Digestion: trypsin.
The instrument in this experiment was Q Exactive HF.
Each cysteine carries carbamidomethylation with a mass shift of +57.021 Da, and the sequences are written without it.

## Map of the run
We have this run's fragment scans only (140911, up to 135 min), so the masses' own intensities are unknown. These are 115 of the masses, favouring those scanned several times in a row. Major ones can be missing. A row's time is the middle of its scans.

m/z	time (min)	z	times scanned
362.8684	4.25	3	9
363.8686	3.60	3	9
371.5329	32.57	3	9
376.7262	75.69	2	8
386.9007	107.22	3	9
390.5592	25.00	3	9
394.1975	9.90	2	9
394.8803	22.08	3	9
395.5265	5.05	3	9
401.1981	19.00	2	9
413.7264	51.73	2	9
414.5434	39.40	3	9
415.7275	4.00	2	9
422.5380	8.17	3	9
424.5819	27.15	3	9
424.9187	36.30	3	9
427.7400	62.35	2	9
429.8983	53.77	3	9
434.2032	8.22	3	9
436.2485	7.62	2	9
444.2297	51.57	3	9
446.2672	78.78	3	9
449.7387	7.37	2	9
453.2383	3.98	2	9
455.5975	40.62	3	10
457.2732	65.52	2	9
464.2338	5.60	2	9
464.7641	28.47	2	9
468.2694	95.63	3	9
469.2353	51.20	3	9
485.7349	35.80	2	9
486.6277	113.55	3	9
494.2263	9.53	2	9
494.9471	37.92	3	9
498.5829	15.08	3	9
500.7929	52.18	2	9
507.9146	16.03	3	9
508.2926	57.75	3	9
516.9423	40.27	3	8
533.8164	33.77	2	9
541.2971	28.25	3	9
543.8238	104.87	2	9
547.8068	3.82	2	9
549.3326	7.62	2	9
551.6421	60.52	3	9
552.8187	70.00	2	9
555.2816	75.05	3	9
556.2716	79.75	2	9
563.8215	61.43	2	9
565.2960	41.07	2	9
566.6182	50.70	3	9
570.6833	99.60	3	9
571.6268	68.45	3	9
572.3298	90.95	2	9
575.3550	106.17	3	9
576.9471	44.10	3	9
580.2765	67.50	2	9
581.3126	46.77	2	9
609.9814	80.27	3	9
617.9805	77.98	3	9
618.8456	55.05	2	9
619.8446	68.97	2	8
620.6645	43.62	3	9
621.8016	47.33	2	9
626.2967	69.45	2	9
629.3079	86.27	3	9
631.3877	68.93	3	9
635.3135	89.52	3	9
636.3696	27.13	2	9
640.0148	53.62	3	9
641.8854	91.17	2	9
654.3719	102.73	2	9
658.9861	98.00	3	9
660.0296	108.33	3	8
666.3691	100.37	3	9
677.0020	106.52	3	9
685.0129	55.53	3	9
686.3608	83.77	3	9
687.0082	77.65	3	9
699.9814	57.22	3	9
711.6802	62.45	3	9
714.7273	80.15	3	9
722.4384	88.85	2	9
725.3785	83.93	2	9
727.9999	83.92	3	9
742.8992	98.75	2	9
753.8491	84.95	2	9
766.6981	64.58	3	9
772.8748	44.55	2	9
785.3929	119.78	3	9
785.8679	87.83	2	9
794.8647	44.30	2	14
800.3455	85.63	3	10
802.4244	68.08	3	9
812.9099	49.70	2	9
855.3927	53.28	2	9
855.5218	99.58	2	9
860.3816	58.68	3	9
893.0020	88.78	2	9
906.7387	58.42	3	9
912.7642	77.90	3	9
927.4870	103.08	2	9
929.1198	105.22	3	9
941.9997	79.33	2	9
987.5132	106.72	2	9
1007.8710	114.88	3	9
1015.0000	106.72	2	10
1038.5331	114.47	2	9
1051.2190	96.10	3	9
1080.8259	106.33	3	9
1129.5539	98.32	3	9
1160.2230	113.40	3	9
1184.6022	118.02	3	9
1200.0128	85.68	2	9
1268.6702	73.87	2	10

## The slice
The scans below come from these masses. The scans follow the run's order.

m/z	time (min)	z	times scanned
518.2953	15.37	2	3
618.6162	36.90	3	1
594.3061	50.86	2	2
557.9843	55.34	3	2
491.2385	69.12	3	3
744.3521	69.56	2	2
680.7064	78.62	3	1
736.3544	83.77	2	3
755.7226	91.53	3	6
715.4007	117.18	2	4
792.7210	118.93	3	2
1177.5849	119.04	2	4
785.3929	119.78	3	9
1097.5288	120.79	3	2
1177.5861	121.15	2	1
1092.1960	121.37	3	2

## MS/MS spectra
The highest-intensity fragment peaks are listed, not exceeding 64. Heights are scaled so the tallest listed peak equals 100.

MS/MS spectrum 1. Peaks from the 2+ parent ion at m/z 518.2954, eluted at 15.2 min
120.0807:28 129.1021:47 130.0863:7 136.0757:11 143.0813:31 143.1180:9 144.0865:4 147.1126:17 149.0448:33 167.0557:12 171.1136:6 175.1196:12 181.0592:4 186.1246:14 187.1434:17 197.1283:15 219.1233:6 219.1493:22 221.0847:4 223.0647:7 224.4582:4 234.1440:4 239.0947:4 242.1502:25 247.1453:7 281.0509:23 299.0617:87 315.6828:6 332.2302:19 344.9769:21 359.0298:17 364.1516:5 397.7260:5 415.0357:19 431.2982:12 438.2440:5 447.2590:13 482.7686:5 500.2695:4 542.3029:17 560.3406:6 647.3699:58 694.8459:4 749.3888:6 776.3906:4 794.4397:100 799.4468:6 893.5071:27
Likeliest peptide: AAVFSEVGKK (confidence 99%)
Annotated peaks: 120.0807: imm(F); 129.1021: y1-18; 130.0863: y1-17; 143.0813: b2; 143.1180: int. AV-28; 144.0865: b2 isotope; 147.1126: y1; 171.1136: int. AV; 186.1246: int. GK; 219.1493: int. VF-28; 242.1502: b3; 247.1453: int. VF; 332.2302: y3; 364.1516: int. FSE; 397.7260: y7^2+; 431.2982: y4; 447.2590: y8^2+; 560.3406: y5; 647.3699: y6; 794.4397: y7; 893.5071: y8

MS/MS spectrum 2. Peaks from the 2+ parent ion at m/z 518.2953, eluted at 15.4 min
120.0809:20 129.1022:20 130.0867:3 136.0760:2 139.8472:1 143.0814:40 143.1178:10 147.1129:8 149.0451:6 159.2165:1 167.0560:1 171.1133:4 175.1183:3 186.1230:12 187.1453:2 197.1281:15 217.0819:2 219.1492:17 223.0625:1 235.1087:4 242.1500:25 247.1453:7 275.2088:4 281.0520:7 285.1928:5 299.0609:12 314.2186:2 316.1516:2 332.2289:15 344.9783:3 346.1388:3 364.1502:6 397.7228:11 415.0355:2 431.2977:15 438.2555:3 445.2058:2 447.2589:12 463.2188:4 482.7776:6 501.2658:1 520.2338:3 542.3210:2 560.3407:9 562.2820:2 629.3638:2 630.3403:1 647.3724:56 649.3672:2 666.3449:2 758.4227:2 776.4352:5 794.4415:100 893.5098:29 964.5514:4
Same precursor as scan 1 and at about the same time. Shared peaks include scan 1's y3, y4, y5, y6, y7, y7^2+, y8 and y8^2+.
Likeliest peptide: AAVFSEVGKK (confidence 99%)
Annotated peaks: 120.0809: imm(F); 129.1022: y1-18; 130.0867: y1-17; 143.0814: b2; 143.1178: int. AV-28; 147.1129: y1; 171.1133: int. AV; 186.1230: int. GK; 217.0819: int. SE; 219.1492: int. VF-28; 235.1087: int. FS; 242.1500: b3; 247.1453: int. VF; 275.2088: y2; 285.1928: int. VGK; 314.2186: y3-18; 316.1516: int. SEV; 332.2289: y3; 346.1388: int. FSE-18; 364.1502: int. FSE; 397.7228: y7^2+; 431.2977: y4; 438.2555: y8-18^2+; 447.2589: y8^2+; 463.2188: int. VFSE; 482.7776: y9^2+; 560.3407: y5; 629.3638: y6-18; 630.3403: y6-17; 647.3724: y6; 776.4352: y7-18; 794.4415: y7; 893.5098: y8; 964.5514: y9

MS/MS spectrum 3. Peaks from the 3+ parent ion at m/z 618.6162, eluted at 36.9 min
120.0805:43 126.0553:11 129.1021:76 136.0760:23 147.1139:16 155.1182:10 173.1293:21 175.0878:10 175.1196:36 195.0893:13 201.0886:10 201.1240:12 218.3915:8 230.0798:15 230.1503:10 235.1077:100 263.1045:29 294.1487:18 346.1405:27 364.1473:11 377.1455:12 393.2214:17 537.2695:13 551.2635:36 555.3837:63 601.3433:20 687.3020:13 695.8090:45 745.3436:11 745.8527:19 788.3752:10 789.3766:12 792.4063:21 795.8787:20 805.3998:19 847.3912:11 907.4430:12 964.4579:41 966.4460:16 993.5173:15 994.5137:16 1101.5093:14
Likeliest peptide: DFTVSAMHGDMTQKER isolated at M+1 (confidence 99%)
Annotated peaks: 120.0805: imm(F); 173.1293: int. TV-28; 175.1196: y1; 195.0893: int. HG; 201.1240: int. TV; 235.1077: a2; 263.1045: b2; 346.1405: b3-18; 364.1473: b3; 551.2635: y9^2+; 687.3020: y12-17^2+; 695.8090: y12^2+; 745.3436: y13^2+; 792.4063: y6; 795.8787: y14^2+; 907.4430: y7; 964.4579: y8; 1101.5093: y9

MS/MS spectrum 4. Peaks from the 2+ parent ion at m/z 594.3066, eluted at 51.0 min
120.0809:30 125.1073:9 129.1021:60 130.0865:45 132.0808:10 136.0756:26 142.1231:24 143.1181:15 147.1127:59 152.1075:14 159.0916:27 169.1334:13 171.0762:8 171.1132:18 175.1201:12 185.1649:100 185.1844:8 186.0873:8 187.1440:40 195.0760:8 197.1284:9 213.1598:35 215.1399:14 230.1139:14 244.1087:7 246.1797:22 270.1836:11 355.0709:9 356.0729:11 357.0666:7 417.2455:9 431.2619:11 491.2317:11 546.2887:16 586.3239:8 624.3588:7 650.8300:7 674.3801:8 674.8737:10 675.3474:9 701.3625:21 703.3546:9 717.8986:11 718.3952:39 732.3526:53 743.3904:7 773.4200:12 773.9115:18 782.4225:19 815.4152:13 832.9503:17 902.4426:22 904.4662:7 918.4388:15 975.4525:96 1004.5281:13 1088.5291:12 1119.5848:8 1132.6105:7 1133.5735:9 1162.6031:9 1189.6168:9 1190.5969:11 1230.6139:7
Likeliest peptide: VLGWGEENGVK (confidence 99%)
Annotated peaks: 129.1021: y1-18; 130.0865: y1-17; 143.1181: int. LG-28; 147.1127: y1; 159.0916: imm(W); 171.1132: int. LG; 185.1649: a2; 213.1598: b2; 244.1087: int. GW; 246.1797: y2; 270.1836: b3; 417.2455: y4; 546.2887: y5; 732.3526: y7; 918.4388: y8; 975.4525: y9; 1088.5291: y10

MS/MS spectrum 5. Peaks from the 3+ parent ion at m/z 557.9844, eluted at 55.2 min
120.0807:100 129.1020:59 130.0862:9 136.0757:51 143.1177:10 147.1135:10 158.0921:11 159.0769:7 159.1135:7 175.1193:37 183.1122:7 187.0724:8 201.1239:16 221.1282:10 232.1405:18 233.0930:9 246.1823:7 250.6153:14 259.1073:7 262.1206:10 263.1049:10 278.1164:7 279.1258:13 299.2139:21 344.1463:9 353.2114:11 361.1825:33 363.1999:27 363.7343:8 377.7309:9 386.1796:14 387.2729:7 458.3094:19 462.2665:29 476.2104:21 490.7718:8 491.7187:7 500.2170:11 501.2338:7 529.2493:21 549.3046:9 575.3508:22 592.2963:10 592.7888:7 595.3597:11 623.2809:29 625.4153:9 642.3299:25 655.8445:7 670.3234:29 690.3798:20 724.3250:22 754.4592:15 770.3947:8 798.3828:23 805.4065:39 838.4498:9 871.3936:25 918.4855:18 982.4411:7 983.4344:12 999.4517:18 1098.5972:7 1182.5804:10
Likeliest peptide: KRLQVELDDLVSTR (confidence 99%)
Annotated peaks: 158.0921: y1-17; 175.1193: y1; 344.1463: int. LDD; 363.1999: y3; 377.7309: b6^2+; 462.2665: y4; 549.3046: b9^2+; 575.3508: y5; 625.4153: b5; 690.3798: y6; 754.4592: b6; 805.4065: y7; 918.4855: y8

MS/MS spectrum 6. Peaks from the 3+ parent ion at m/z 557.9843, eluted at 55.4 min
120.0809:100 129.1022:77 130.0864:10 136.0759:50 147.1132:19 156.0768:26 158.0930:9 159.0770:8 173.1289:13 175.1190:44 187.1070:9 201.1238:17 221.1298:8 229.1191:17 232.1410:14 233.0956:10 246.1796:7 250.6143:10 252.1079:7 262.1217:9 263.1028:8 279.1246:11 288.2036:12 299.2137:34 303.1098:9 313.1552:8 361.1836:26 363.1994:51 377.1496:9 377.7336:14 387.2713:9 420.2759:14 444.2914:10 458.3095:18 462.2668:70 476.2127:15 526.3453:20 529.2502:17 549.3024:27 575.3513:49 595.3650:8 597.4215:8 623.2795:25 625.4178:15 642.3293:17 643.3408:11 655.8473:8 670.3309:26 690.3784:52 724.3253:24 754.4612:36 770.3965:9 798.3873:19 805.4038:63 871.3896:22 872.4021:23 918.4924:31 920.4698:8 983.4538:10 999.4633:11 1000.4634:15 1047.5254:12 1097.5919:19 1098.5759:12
Same precursor as scan 5 and at about the same time. Shared peaks include that scan's b9^2+, y1, y3, y4, y5, y6, y7 and y8.
Likeliest peptide: KRLQVELDDLVSTR (confidence 99%)
Annotated peaks: 158.0930: y1-17; 175.1190: y1; 363.1994: y3; 377.7336: b6^2+; 462.2668: y4; 526.3453: b4; 549.3024: b9^2+; 575.3513: y5; 597.4215: a5; 625.4178: b5; 690.3784: y6; 754.4612: b6; 805.4038: y7; 918.4924: y8; 1047.5254: y9; 1097.5919: b9

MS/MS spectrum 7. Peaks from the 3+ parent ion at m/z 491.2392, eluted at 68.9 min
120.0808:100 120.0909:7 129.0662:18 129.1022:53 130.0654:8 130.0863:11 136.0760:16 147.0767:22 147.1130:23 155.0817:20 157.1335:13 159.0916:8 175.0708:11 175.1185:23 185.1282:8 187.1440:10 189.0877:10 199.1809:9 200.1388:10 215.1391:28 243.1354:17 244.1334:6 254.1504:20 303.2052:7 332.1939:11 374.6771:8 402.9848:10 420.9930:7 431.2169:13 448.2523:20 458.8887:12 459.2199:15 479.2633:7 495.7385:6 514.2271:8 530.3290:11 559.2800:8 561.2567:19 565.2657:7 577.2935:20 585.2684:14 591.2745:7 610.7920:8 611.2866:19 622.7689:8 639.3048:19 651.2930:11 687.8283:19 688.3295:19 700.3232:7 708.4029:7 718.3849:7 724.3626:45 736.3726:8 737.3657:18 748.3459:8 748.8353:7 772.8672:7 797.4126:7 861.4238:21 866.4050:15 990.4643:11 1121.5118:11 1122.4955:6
Likeliest peptide: PPGVMEHFETATR (confidence 99%)
Annotated peaks: 120.0808: imm(F); 175.1185: y1; 254.1504: int. PGV; 374.6771: b7^2+; 431.2169: y7^2+; 448.2523: y4; 458.8887: y12^3+; 459.2199: y12^3+ isotope; 495.7385: y8^2+; 559.2800: y5-18; 561.2567: y9^2+; 577.2935: y5; 610.7920: y10^2+; 611.2866: b6; 639.3048: y11^2+; 651.2930: int. PGVMEH; 687.8283: y12^2+; 688.3295: y12^2+ isotope; 724.3626: y6; 748.3459: b7; 861.4238: y7; 990.4643: y8; 1121.5118: y9

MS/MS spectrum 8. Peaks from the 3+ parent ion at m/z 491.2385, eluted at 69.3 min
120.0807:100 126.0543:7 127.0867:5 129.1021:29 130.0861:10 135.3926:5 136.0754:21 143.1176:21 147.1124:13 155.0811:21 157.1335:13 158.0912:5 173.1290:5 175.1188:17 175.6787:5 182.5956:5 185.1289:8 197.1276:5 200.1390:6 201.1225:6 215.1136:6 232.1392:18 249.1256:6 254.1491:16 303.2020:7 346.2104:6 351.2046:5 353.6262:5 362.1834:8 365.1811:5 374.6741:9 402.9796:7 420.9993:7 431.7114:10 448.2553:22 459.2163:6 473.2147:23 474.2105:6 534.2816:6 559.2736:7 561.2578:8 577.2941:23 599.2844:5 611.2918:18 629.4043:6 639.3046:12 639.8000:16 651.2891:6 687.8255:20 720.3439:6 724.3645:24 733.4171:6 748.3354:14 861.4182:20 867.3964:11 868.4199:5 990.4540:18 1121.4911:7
The same precursor as scan 7 and at about the same time. Recurring here: scan 7's y5, y6, y7, y8, y9, y9^2+, y11^2+ and y12^2+.
Likeliest peptide: PPGVMEHFETATR (confidence 99%)
Annotated peaks: 120.0807: imm(F); 127.0867: int. PG-28; 155.0811: int. PG; 158.0912: y1-17; 175.1188: y1; 254.1491: int. PGV; 351.2046: b4; 374.6741: b7^2+; 448.2553: y4; 559.2736: y5-18; 561.2578: y9^2+; 577.2941: y5; 611.2918: b6; 639.3046: y11^2+; 651.2891: int. PGVMEH; 687.8255: y12^2+; 724.3645: y6; 748.3354: b7; 861.4182: y7; 990.4540: y8; 1121.4911: y9

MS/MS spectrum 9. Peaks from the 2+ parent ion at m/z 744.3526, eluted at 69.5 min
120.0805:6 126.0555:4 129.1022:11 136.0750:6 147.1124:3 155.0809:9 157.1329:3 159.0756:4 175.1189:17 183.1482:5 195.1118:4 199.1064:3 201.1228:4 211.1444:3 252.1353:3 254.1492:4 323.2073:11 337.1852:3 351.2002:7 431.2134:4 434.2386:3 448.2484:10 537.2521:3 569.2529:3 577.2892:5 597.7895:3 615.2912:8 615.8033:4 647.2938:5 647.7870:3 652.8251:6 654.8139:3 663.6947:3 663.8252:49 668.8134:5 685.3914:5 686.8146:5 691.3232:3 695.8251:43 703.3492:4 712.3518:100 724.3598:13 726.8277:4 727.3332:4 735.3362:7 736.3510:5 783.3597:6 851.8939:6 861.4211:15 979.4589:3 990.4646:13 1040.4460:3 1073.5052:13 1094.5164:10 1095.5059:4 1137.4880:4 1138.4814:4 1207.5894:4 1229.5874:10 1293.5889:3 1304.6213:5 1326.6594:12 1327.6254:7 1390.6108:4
Compared with scan 7, this peptide measures about 15.99 Da heavier. Recurring here: that scan's y1, y4, y5, y6, y7, y7^2+ and y8. Moved by the same mass, divided by the ion's charge: scan 7's y9 to 1137.4880, y9^2+ to 569.2529, y11^2+ to 647.2938, y12^2+ to 695.8251.
Likeliest peptide: PPGVM[Oxidation]EHFETATR (confidence 99%)
Annotated peaks: 120.0805: imm(F); 175.1189: y1; 195.1118: b2; 252.1353: b3; 254.1492: int. PGV; 323.2073: a4; 351.2002: b4; 431.2134: y7^2+; 434.2386: b5-64; 448.2484: y4; 537.2521: y9-64^2+; 569.2529: y9^2+; 577.2892: y5; 647.2938: y11^2+; 663.8252: y12-64^2+; 686.8146: y12-18^2+; 695.8251: y12^2+; 712.3518: p-64^2+; 724.3598: y6; 735.3362: p-18^2+; 861.4211: y7; 990.4646: y8; 1040.4460: b9; 1073.5052: y9-64; 1137.4880: y9; 1138.4814: y9 isotope; 1229.5874: y11-64; 1293.5889: y11

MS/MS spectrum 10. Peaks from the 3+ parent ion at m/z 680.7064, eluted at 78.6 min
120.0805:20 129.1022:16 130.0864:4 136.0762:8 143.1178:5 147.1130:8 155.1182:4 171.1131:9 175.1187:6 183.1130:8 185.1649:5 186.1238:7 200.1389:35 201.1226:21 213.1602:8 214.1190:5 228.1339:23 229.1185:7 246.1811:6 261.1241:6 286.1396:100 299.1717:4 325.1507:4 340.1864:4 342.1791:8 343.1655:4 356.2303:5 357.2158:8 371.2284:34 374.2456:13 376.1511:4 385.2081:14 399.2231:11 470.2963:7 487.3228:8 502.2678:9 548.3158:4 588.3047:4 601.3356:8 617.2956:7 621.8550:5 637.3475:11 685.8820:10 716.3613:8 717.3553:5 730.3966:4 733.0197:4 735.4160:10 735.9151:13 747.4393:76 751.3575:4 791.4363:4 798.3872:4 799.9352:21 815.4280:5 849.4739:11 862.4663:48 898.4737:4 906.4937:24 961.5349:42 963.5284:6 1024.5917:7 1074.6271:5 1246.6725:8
Likeliest peptide: NINVEVQFAPVVEATRPR isolated at M+1 (confidence 99%)
Annotated peaks: 120.0805: imm(F); 175.1187: y1; 200.1389: a2; 228.1339: b2; 325.1507: b3-17; 342.1791: b3; 399.2231: int. VVEA; 548.3158: y10^2+; 621.8550: y11^2+; 685.8820: y12^2+; 735.4160: y13^2+; 735.9151: y13^2+ isotope; 791.4363: y14-17^2+; 799.9352: y14^2+; 849.4739: y15^2+; 906.4937: y16^2+; 1024.5917: y9

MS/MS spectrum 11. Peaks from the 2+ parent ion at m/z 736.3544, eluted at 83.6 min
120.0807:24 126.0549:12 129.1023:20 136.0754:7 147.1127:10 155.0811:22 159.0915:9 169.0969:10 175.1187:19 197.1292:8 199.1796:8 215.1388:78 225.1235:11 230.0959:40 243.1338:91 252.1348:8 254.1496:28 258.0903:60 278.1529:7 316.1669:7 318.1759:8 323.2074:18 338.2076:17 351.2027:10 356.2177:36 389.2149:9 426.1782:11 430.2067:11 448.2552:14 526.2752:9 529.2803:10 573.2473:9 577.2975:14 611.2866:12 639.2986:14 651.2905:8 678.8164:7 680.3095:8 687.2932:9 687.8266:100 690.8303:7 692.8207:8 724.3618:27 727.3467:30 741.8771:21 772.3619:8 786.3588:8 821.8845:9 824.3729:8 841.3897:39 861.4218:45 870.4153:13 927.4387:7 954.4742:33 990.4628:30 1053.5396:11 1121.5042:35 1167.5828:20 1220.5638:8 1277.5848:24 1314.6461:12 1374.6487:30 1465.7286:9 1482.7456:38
Same neutral mass as scan 8, in a different charge state, but 14 min later. The peaks in common include that scan's y4, y5, y6, y7, y8, y9, y11^2+ and y12^2+.
Likeliest peptide: PPGVMEHFETATR (confidence 99%)
Annotated peaks: 120.0807: imm(F); 175.1187: y1; 252.1348: b3; 254.1496: int. PGV; 323.2074: a4; 351.2027: b4; 448.2552: y4; 577.2975: y5; 611.2866: b6; 639.2986: y11^2+; 651.2905: int. PGVMEH; 678.8164: y12-18^2+; 687.8266: y12^2+; 724.3618: y6; 727.3467: p-18^2+; 861.4218: y7; 990.4628: y8; 1121.5042: y9; 1220.5638: y10; 1277.5848: y11; 1374.6487: y12

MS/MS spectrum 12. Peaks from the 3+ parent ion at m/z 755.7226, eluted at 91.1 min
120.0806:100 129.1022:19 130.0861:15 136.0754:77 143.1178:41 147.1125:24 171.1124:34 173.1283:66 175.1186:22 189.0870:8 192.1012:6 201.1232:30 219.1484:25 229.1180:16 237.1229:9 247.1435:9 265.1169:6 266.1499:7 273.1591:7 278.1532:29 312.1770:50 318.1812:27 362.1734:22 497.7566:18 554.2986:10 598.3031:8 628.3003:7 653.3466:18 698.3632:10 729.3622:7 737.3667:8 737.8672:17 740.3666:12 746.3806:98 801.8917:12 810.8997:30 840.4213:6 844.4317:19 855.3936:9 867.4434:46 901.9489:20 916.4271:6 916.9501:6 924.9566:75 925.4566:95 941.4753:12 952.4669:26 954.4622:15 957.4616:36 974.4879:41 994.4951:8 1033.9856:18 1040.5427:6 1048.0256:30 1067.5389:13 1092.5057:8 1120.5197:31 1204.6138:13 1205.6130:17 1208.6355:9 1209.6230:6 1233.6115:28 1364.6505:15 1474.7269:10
Likeliest peptide: AVFVDLEPSVVDEVRNGTYR (confidence 90%)
Annotated peaks: 120.0806: imm(F); 136.0754: imm(Y); 143.1178: a2; 171.1124: b2; 175.1186: y1; 201.1232: int. DL-28; 219.1484: int. VF-28; 229.1180: int. DL; 237.1229: int. TY-28; 247.1435: int. VF; 265.1169: int. TY; 318.1812: b3; 362.1734: int. FVD; 497.7566: y8^2+; 737.8672: y13-17^2+; 746.3806: y13^2+; 801.8917: y14-18^2+; 810.8997: y14^2+; 867.4434: y15^2+; 924.9566: y16^2+; 925.4566: y16^2+ isotope; 974.4879: y17^2+; 1048.0256: y18^2+; 1092.5057: y9-17; 1474.7269: y13-17

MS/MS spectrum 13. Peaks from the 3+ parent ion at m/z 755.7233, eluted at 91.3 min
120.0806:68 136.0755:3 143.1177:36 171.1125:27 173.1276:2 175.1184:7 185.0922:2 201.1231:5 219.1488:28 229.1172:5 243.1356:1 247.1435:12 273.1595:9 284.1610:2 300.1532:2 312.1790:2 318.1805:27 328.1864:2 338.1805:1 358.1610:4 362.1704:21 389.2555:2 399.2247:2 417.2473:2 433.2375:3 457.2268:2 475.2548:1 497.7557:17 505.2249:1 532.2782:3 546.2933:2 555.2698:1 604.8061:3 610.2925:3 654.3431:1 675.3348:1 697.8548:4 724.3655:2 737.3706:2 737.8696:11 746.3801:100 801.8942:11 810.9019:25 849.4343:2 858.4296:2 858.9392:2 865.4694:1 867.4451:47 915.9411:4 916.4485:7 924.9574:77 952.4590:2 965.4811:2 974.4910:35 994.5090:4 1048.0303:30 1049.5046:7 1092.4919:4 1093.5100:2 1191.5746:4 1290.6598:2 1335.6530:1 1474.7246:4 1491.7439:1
The same precursor as scan 12 and at about the same time. Shared peaks include scan 12's y1, y8^2+, y13^2+, y14^2+, y15^2+, y16^2+, y17^2+ and y18^2+.
Likeliest peptide: AVFVDLEPSVVDEVRNGTYR (confidence 99%)
Annotated peaks: 120.0806: imm(F); 136.0755: imm(Y); 143.1177: a2; 171.1125: b2; 175.1184: y1; 185.0922: int. PS; 201.1231: int. DL-28; 219.1488: int. VF-28; 229.1172: int. DL; 243.1356: int. LE; 247.1435: int. VF; 284.1610: int. PSV; 318.1805: b3; 328.1864: int. VDL; 338.1805: y2; 358.1610: int. DLE; 362.1704: int. FVD; 389.2555: a4; 417.2473: b4; 433.2375: y7^2+; 457.2268: int. VDLE; 475.2548: int. FVDL; 497.7557: y8^2+; 532.2782: b5; 555.2698: y9^2+; 604.8061: y10^2+; 610.2925: y5; 654.3431: y11^2+; 697.8548: y12^2+; 737.3706: y13-18^2+; 737.8696: y13-17^2+; 746.3801: y13^2+; 801.8942: y14-18^2+; 810.9019: y14^2+; 858.4296: y15-18^2+; 858.9392: y15-17^2+; 865.4694: y7; 867.4451: y15^2+; 915.9411: y16-18^2+; 916.4485: y16-17^2+; 924.9574: y16^2+; 965.4811: y17-18^2+; 974.4910: y17^2+; 994.5090: y8; 1048.0303: y18^2+; 1092.4919: y9-17; 1191.5746: y10-17; 1290.6598: y11-17; 1474.7246: y13-17; 1491.7439: y13

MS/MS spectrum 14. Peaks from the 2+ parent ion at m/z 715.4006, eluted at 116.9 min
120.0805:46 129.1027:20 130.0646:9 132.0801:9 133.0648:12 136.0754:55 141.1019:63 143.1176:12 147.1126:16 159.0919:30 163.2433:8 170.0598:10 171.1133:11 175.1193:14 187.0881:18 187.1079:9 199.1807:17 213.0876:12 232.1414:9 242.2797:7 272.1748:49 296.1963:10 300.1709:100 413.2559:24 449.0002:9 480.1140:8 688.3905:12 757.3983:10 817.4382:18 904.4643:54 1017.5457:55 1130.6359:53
Likeliest peptide: LWLISEGEELLK (confidence 99%)
Annotated peaks: 129.1027: y1-18; 147.1126: y1; 159.0919: imm(W); 272.1748: a2; 300.1709: b2; 413.2559: b3; 688.3905: y6; 817.4382: y7; 904.4643: y8; 1017.5457: y9; 1130.6359: y10

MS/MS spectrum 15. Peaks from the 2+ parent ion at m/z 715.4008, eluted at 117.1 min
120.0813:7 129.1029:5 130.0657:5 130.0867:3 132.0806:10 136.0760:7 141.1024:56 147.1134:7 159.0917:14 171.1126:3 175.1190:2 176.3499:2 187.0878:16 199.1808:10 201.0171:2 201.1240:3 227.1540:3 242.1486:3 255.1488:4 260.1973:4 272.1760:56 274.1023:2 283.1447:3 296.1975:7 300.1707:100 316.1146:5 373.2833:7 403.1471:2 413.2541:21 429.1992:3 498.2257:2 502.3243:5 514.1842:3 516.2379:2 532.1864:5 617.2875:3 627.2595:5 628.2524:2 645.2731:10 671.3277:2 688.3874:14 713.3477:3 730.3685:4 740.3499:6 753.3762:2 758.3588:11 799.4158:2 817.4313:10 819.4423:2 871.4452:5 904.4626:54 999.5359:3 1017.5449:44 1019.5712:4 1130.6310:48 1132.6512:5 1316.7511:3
The same precursor as scan 14 and at about the same time. Shared peaks include that scan's b2, b3, y1, y6, y7, y8, y9 and y10.
Likeliest peptide: LWLISEGEELLK (confidence 99%)
Annotated peaks: 129.1029: y1-18; 130.0867: y1-17; 147.1134: y1; 159.0917: imm(W); 201.1240: int. IS; 260.1973: y2; 272.1760: a2; 274.1023: int. SEG; 300.1707: b2; 316.1146: int. EGE; 373.2833: y3; 403.1471: int. SEGE; 413.2541: b3; 429.1992: int. GEEL; 502.3243: y4; 688.3874: y6; 799.4158: y7-18; 817.4313: y7; 904.4626: y8; 999.5359: y9-18; 1017.5449: y9; 1130.6310: y10

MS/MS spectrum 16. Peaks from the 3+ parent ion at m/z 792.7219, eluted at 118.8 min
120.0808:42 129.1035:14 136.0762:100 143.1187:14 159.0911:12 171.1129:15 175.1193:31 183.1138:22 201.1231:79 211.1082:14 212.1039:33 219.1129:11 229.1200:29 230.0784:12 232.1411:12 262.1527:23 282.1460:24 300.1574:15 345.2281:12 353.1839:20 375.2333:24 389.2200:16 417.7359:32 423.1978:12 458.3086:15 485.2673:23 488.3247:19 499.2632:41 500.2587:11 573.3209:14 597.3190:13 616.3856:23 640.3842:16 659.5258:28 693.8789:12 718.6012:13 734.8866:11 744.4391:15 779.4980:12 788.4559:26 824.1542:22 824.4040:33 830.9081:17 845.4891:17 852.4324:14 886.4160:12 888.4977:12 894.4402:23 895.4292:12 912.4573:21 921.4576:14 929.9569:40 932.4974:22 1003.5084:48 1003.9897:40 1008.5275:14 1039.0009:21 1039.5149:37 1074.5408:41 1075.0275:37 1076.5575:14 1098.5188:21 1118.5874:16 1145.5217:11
Likeliest peptide: EVAAFAQFGSDLDASTQQLLSR with a sodium ion in place of a proton (+21.982 Da); the site is not settled (confidence 90%)
Annotated peaks: 120.0808: imm(F); 175.1193: y1; 201.1231: a2; 211.1082: b2-18; 229.1200: b2; 262.1527: y2; 282.1460: b3-18; 300.1574: b3; 353.1839: b4-18; 375.2333: y3; 389.2200: int. VAAF; 488.3247: y4; 500.2587: b5-18; 616.3856: y5; 744.4391: y6; 845.4891: y7; 894.4402: y16^2+; 921.4576: b9; 929.9569: y17^2+; 932.4974: y8; 1003.5084: y18^2+; 1039.0009: y19^2+; 1074.5408: y20^2+; 1118.5874: y10

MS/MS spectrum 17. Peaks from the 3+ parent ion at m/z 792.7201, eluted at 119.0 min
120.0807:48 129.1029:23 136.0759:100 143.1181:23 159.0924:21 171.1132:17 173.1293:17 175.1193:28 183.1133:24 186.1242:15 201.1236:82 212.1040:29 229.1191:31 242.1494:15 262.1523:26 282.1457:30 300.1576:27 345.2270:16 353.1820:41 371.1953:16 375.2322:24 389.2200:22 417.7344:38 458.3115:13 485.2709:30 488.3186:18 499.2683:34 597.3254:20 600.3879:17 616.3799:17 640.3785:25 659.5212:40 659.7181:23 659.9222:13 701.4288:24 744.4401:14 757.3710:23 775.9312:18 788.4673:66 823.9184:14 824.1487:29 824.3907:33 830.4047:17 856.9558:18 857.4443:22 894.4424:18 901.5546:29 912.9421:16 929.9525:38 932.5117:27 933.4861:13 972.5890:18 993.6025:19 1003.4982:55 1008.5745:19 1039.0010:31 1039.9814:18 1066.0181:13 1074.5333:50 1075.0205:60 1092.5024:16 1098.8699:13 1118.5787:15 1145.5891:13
Same precursor as scan 16 and at about the same time. Recurring here: scan 16's y6, y8, y10, y16^2+, y17^2+, y18^2+, y19^2+ and y20^2+.
Likeliest peptide: EVAAFAQFGSDLDASTQQLLSR plus a sodium ion in place of a proton (+21.982 Da), site not determined (confidence 90%)
Annotated peaks: 120.0807: imm(F); 175.1193: y1; 201.1236: a2; 229.1191: b2; 242.1494: int. VAA; 262.1523: y2; 282.1457: b3-18; 300.1576: b3; 353.1820: b4-18; 371.1953: b4; 375.2322: y3; 389.2200: int. VAAF; 488.3186: y4; 616.3799: y5; 744.4401: y6; 830.4047: y15^2+; 894.4424: y16^2+; 929.9525: y17^2+; 932.5117: y8; 1003.4982: y18^2+; 1039.0010: y19^2+; 1066.0181: y20-17^2+; 1074.5333: y20^2+; 1118.5787: y10

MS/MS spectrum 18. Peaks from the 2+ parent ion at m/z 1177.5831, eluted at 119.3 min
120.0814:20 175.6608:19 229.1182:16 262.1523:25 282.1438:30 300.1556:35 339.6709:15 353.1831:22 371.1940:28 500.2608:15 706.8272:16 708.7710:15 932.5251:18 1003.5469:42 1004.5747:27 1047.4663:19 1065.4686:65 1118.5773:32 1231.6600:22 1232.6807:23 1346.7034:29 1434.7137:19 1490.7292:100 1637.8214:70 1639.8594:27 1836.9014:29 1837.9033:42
Against scan 17, the neutral mass is about 21.99 Da lighter. Recurring here: scan 17's b2, b3, b4, y2, y8 and y10.
Likeliest peptide: EVAAFAQFGSDLDASTQQLLSR (confidence 99%)
Annotated peaks: 120.0814: imm(F); 229.1182: b2; 262.1523: y2; 282.1438: b3-18; 300.1556: b3; 353.1831: b4-18; 371.1940: b4; 932.5251: y8; 1003.5469: y9; 1118.5773: y10; 1231.6600: y11; 1346.7034: y12; 1490.7292: y14; 1637.8214: y15; 1836.9014: y17; 1837.9033: y17 isotope

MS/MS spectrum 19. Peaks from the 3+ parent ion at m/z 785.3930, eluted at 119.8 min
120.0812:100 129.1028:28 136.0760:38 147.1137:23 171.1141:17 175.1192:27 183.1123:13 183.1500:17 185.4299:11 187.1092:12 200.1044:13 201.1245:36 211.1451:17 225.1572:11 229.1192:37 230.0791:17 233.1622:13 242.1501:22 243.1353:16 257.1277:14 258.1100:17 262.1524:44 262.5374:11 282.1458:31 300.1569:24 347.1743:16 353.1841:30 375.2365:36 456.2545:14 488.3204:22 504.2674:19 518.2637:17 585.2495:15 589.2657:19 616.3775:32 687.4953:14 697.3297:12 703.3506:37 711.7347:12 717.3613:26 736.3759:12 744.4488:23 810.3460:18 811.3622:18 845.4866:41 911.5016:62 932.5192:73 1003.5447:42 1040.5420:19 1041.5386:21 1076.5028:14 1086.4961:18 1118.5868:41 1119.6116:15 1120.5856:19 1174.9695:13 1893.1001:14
Same neutral mass as scan 18, in a different charge state and at about the same time. The peaks in common include scan 18's b2, b3, y2, y8 and y10.
Likeliest peptide: EVAAFAQFGSDLDASTQQLLSR (confidence 99%)
Annotated peaks: 120.0812: imm(F); 171.1141: int. VA; 175.1192: y1; 200.1044: int. AQ; 201.1245: a2; 229.1192: b2; 242.1501: int. QL; 257.1277: int. QQ; 262.1524: y2; 282.1458: b3-18; 300.1569: b3; 347.1743: int. FAQ; 353.1841: b4-18; 375.2365: y3; 488.3204: y4; 518.2637: b5; 616.3775: y5; 717.3613: b7; 845.4866: y7; 932.5192: y8; 1118.5868: y10

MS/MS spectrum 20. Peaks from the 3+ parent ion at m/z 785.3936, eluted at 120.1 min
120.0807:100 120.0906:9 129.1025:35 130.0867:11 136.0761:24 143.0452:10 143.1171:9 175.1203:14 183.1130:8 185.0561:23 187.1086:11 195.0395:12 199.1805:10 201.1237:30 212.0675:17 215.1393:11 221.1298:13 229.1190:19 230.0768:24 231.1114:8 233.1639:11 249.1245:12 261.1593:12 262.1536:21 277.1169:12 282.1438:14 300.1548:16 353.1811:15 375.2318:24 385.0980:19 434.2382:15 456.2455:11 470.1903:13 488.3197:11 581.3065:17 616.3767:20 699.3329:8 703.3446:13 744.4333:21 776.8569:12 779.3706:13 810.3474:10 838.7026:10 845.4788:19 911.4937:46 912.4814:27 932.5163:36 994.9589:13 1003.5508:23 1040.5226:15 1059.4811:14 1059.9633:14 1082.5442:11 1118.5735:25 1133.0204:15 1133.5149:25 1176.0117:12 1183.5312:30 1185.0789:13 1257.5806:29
The same precursor as scan 19 and at about the same time. Shared peaks include scan 19's y1, y2, y3, y4, y5, y7, y8 and y10.
Likeliest peptide: EVAAFAQFGSDLDASTQQLLSR (confidence 99%)
Annotated peaks: 120.0807: imm(F); 175.1203: y1; 201.1237: a2; 229.1190: b2; 262.1536: y2; 282.1438: b3-18; 300.1548: b3; 353.1811: b4-18; 375.2318: y3; 488.3197: y4; 616.3767: y5; 699.3329: b7-18; 744.4333: y6; 845.4788: y7; 932.5163: y8; 1003.5508: y9; 1118.5735: y10

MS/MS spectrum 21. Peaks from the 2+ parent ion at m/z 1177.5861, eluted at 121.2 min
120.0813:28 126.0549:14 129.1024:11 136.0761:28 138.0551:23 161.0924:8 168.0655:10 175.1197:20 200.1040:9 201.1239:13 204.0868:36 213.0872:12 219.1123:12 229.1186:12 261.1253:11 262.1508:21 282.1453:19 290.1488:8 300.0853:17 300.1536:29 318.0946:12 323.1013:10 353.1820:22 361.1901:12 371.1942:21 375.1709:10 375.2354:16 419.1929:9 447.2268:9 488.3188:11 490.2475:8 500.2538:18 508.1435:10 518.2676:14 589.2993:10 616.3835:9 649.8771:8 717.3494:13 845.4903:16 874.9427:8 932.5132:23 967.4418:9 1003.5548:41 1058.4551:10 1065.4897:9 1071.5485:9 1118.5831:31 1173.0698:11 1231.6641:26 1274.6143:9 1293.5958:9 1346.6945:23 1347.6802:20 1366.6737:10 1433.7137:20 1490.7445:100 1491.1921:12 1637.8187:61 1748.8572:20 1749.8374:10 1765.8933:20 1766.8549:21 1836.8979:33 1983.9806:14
Same neutral mass as scan 19, in a different charge state. Shared peaks include scan 19's y1, y2, y3, y4, y5, y7, y8 and y10.
Likeliest peptide: EVAAFAQFGSDLDASTQQLLSR (confidence 99%)
Annotated peaks: 120.0813: imm(F); 175.1197: y1; 200.1040: int. AQ; 201.1239: a2; 219.1123: int. AF; 229.1186: b2; 262.1508: y2; 282.1453: b3-18; 290.1488: int. AAF; 300.1536: b3; 353.1820: b4-18; 361.1901: int. AAFA; 371.1942: b4; 375.2354: y3; 488.3188: y4; 500.2538: b5-18; 518.2676: b5; 589.2993: b6; 616.3835: y5; 717.3494: b7; 845.4903: y7; 932.5132: y8; 1003.5548: y9; 1118.5831: y10; 1231.6641: y11; 1346.6945: y12; 1433.7137: y13; 1490.7445: y14; 1637.8187: y15; 1748.8572: y16-17; 1765.8933: y16; 1836.8979: y17; 1983.9806: y18

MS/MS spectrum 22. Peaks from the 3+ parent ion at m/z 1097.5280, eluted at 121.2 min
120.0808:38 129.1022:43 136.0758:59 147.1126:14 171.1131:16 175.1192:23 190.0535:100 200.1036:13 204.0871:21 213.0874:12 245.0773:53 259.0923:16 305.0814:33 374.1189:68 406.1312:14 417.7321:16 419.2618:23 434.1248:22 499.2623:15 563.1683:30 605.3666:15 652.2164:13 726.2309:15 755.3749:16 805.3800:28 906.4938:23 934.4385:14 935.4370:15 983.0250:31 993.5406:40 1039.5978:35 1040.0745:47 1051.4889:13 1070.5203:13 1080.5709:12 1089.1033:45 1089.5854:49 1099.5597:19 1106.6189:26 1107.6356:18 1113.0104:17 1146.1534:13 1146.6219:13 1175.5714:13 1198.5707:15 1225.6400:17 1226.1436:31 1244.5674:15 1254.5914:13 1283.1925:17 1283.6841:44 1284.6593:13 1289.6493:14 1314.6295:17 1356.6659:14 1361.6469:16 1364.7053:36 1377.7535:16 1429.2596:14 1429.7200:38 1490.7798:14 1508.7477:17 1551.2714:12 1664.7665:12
Likeliest peptide: [Acetyl]-M[Oxidation]DEEYDCIVLGTGLKECIISGMLSVSGKK (confidence 99%)
Annotated peaks: 129.1022: y1-18; 136.0758: imm(Y); 147.1126: y1; 171.1131: int. LG; 190.0535: b1; 245.0773: int. DE; 259.0923: int. EE; 305.0814: b2; 374.1189: int. DEE; 406.1312: a3; 419.2618: y4; 434.1248: b3; 563.1683: b4; 605.3666: y6; 726.2309: b5; 906.4938: y9; 983.0250: y19^2+; 993.5406: y10; 1080.5709: y21-17^2+; 1089.1033: y21^2+; 1089.5854: y11-17; 1106.6189: y11; 1225.6400: y23^2+; 1226.1436: y23^2+ isotope; 1283.1925: y24^2+; 1283.6841: y24^2+ isotope; 1364.7053: y25^2+; 1490.7798: y14-18; 1551.2714: y28^2+

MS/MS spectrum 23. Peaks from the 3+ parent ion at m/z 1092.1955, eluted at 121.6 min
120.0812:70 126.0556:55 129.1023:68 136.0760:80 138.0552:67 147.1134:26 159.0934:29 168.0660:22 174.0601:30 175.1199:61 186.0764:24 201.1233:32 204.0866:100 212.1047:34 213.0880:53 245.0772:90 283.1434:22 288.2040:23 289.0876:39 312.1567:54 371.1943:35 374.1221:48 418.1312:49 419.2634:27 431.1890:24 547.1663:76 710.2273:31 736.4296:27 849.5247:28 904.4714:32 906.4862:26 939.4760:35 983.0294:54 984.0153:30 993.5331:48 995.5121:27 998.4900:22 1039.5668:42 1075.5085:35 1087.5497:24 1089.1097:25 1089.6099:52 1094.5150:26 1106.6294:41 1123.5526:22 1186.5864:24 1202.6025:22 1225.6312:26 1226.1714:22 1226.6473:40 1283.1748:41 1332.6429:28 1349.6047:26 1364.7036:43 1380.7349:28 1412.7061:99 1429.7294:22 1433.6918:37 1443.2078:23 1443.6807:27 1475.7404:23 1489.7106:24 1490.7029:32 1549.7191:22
Relative to scan 22, this peptide measures about 16.00 Da lighter. Recurring here: scan 22's y1, y4, y10, y11, y19^2+, y21^2+, y24^2+ and y25^2+. Shifted by that mass: that scan's b1 to 174.0601, b2 to 289.0876, b3 to 418.1312, b4 to 547.1663, b5 to 710.2273.
Likeliest peptide: [Acetyl]-MDEEYDCIVLGTGLKECIISGMLSVSGKK (confidence 90%)
Annotated peaks: 129.1023: y1-18; 136.0760: imm(Y); 147.1134: y1; 174.0601: b1; 289.0876: b2; 374.1221: int. DEE; 418.1312: b3; 419.2634: y4; 547.1663: b4; 710.2273: b5; 983.0294: y19^2+; 993.5331: y10; 1039.5668: y20^2+; 1089.1097: y21^2+; 1089.6099: y11-17; 1106.6294: y11; 1283.1748: y24^2+; 1364.7036: y25^2+

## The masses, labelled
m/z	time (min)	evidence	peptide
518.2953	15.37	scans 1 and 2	AAVFSEVGKK
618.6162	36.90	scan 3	DFTVSAMHGDMTQKER isolated at M+1
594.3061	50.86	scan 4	VLGWGEENGVK
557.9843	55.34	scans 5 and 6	KRLQVELDDLVSTR
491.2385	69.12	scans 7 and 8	PPGVMEHFETATR
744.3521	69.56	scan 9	PPGVM[Oxidation]EHFETATR
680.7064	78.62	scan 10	NINVEVQFAPVVEATRPR isolated at M+1
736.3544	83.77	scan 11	PPGVMEHFETATR
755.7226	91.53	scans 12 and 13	AVFVDLEPSVVDEVRNGTYR
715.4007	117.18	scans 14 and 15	LWLISEGEELLK
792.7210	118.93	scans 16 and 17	EVAAFAQFGSDLDASTQQLLSR with a sodium ion in place of a proton (+21.982 Da); the site is not settled
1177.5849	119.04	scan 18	EVAAFAQFGSDLDASTQQLLSR
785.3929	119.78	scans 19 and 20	EVAAFAQFGSDLDASTQQLLSR
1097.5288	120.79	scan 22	[Acetyl]-M[Oxidation]DEEYDCIVLGTGLKECIISGMLSVSGKK
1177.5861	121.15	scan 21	EVAAFAQFGSDLDASTQQLLSR
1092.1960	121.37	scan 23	[Acetyl]-MDEEYDCIVLGTGLKECIISGMLSVSGKK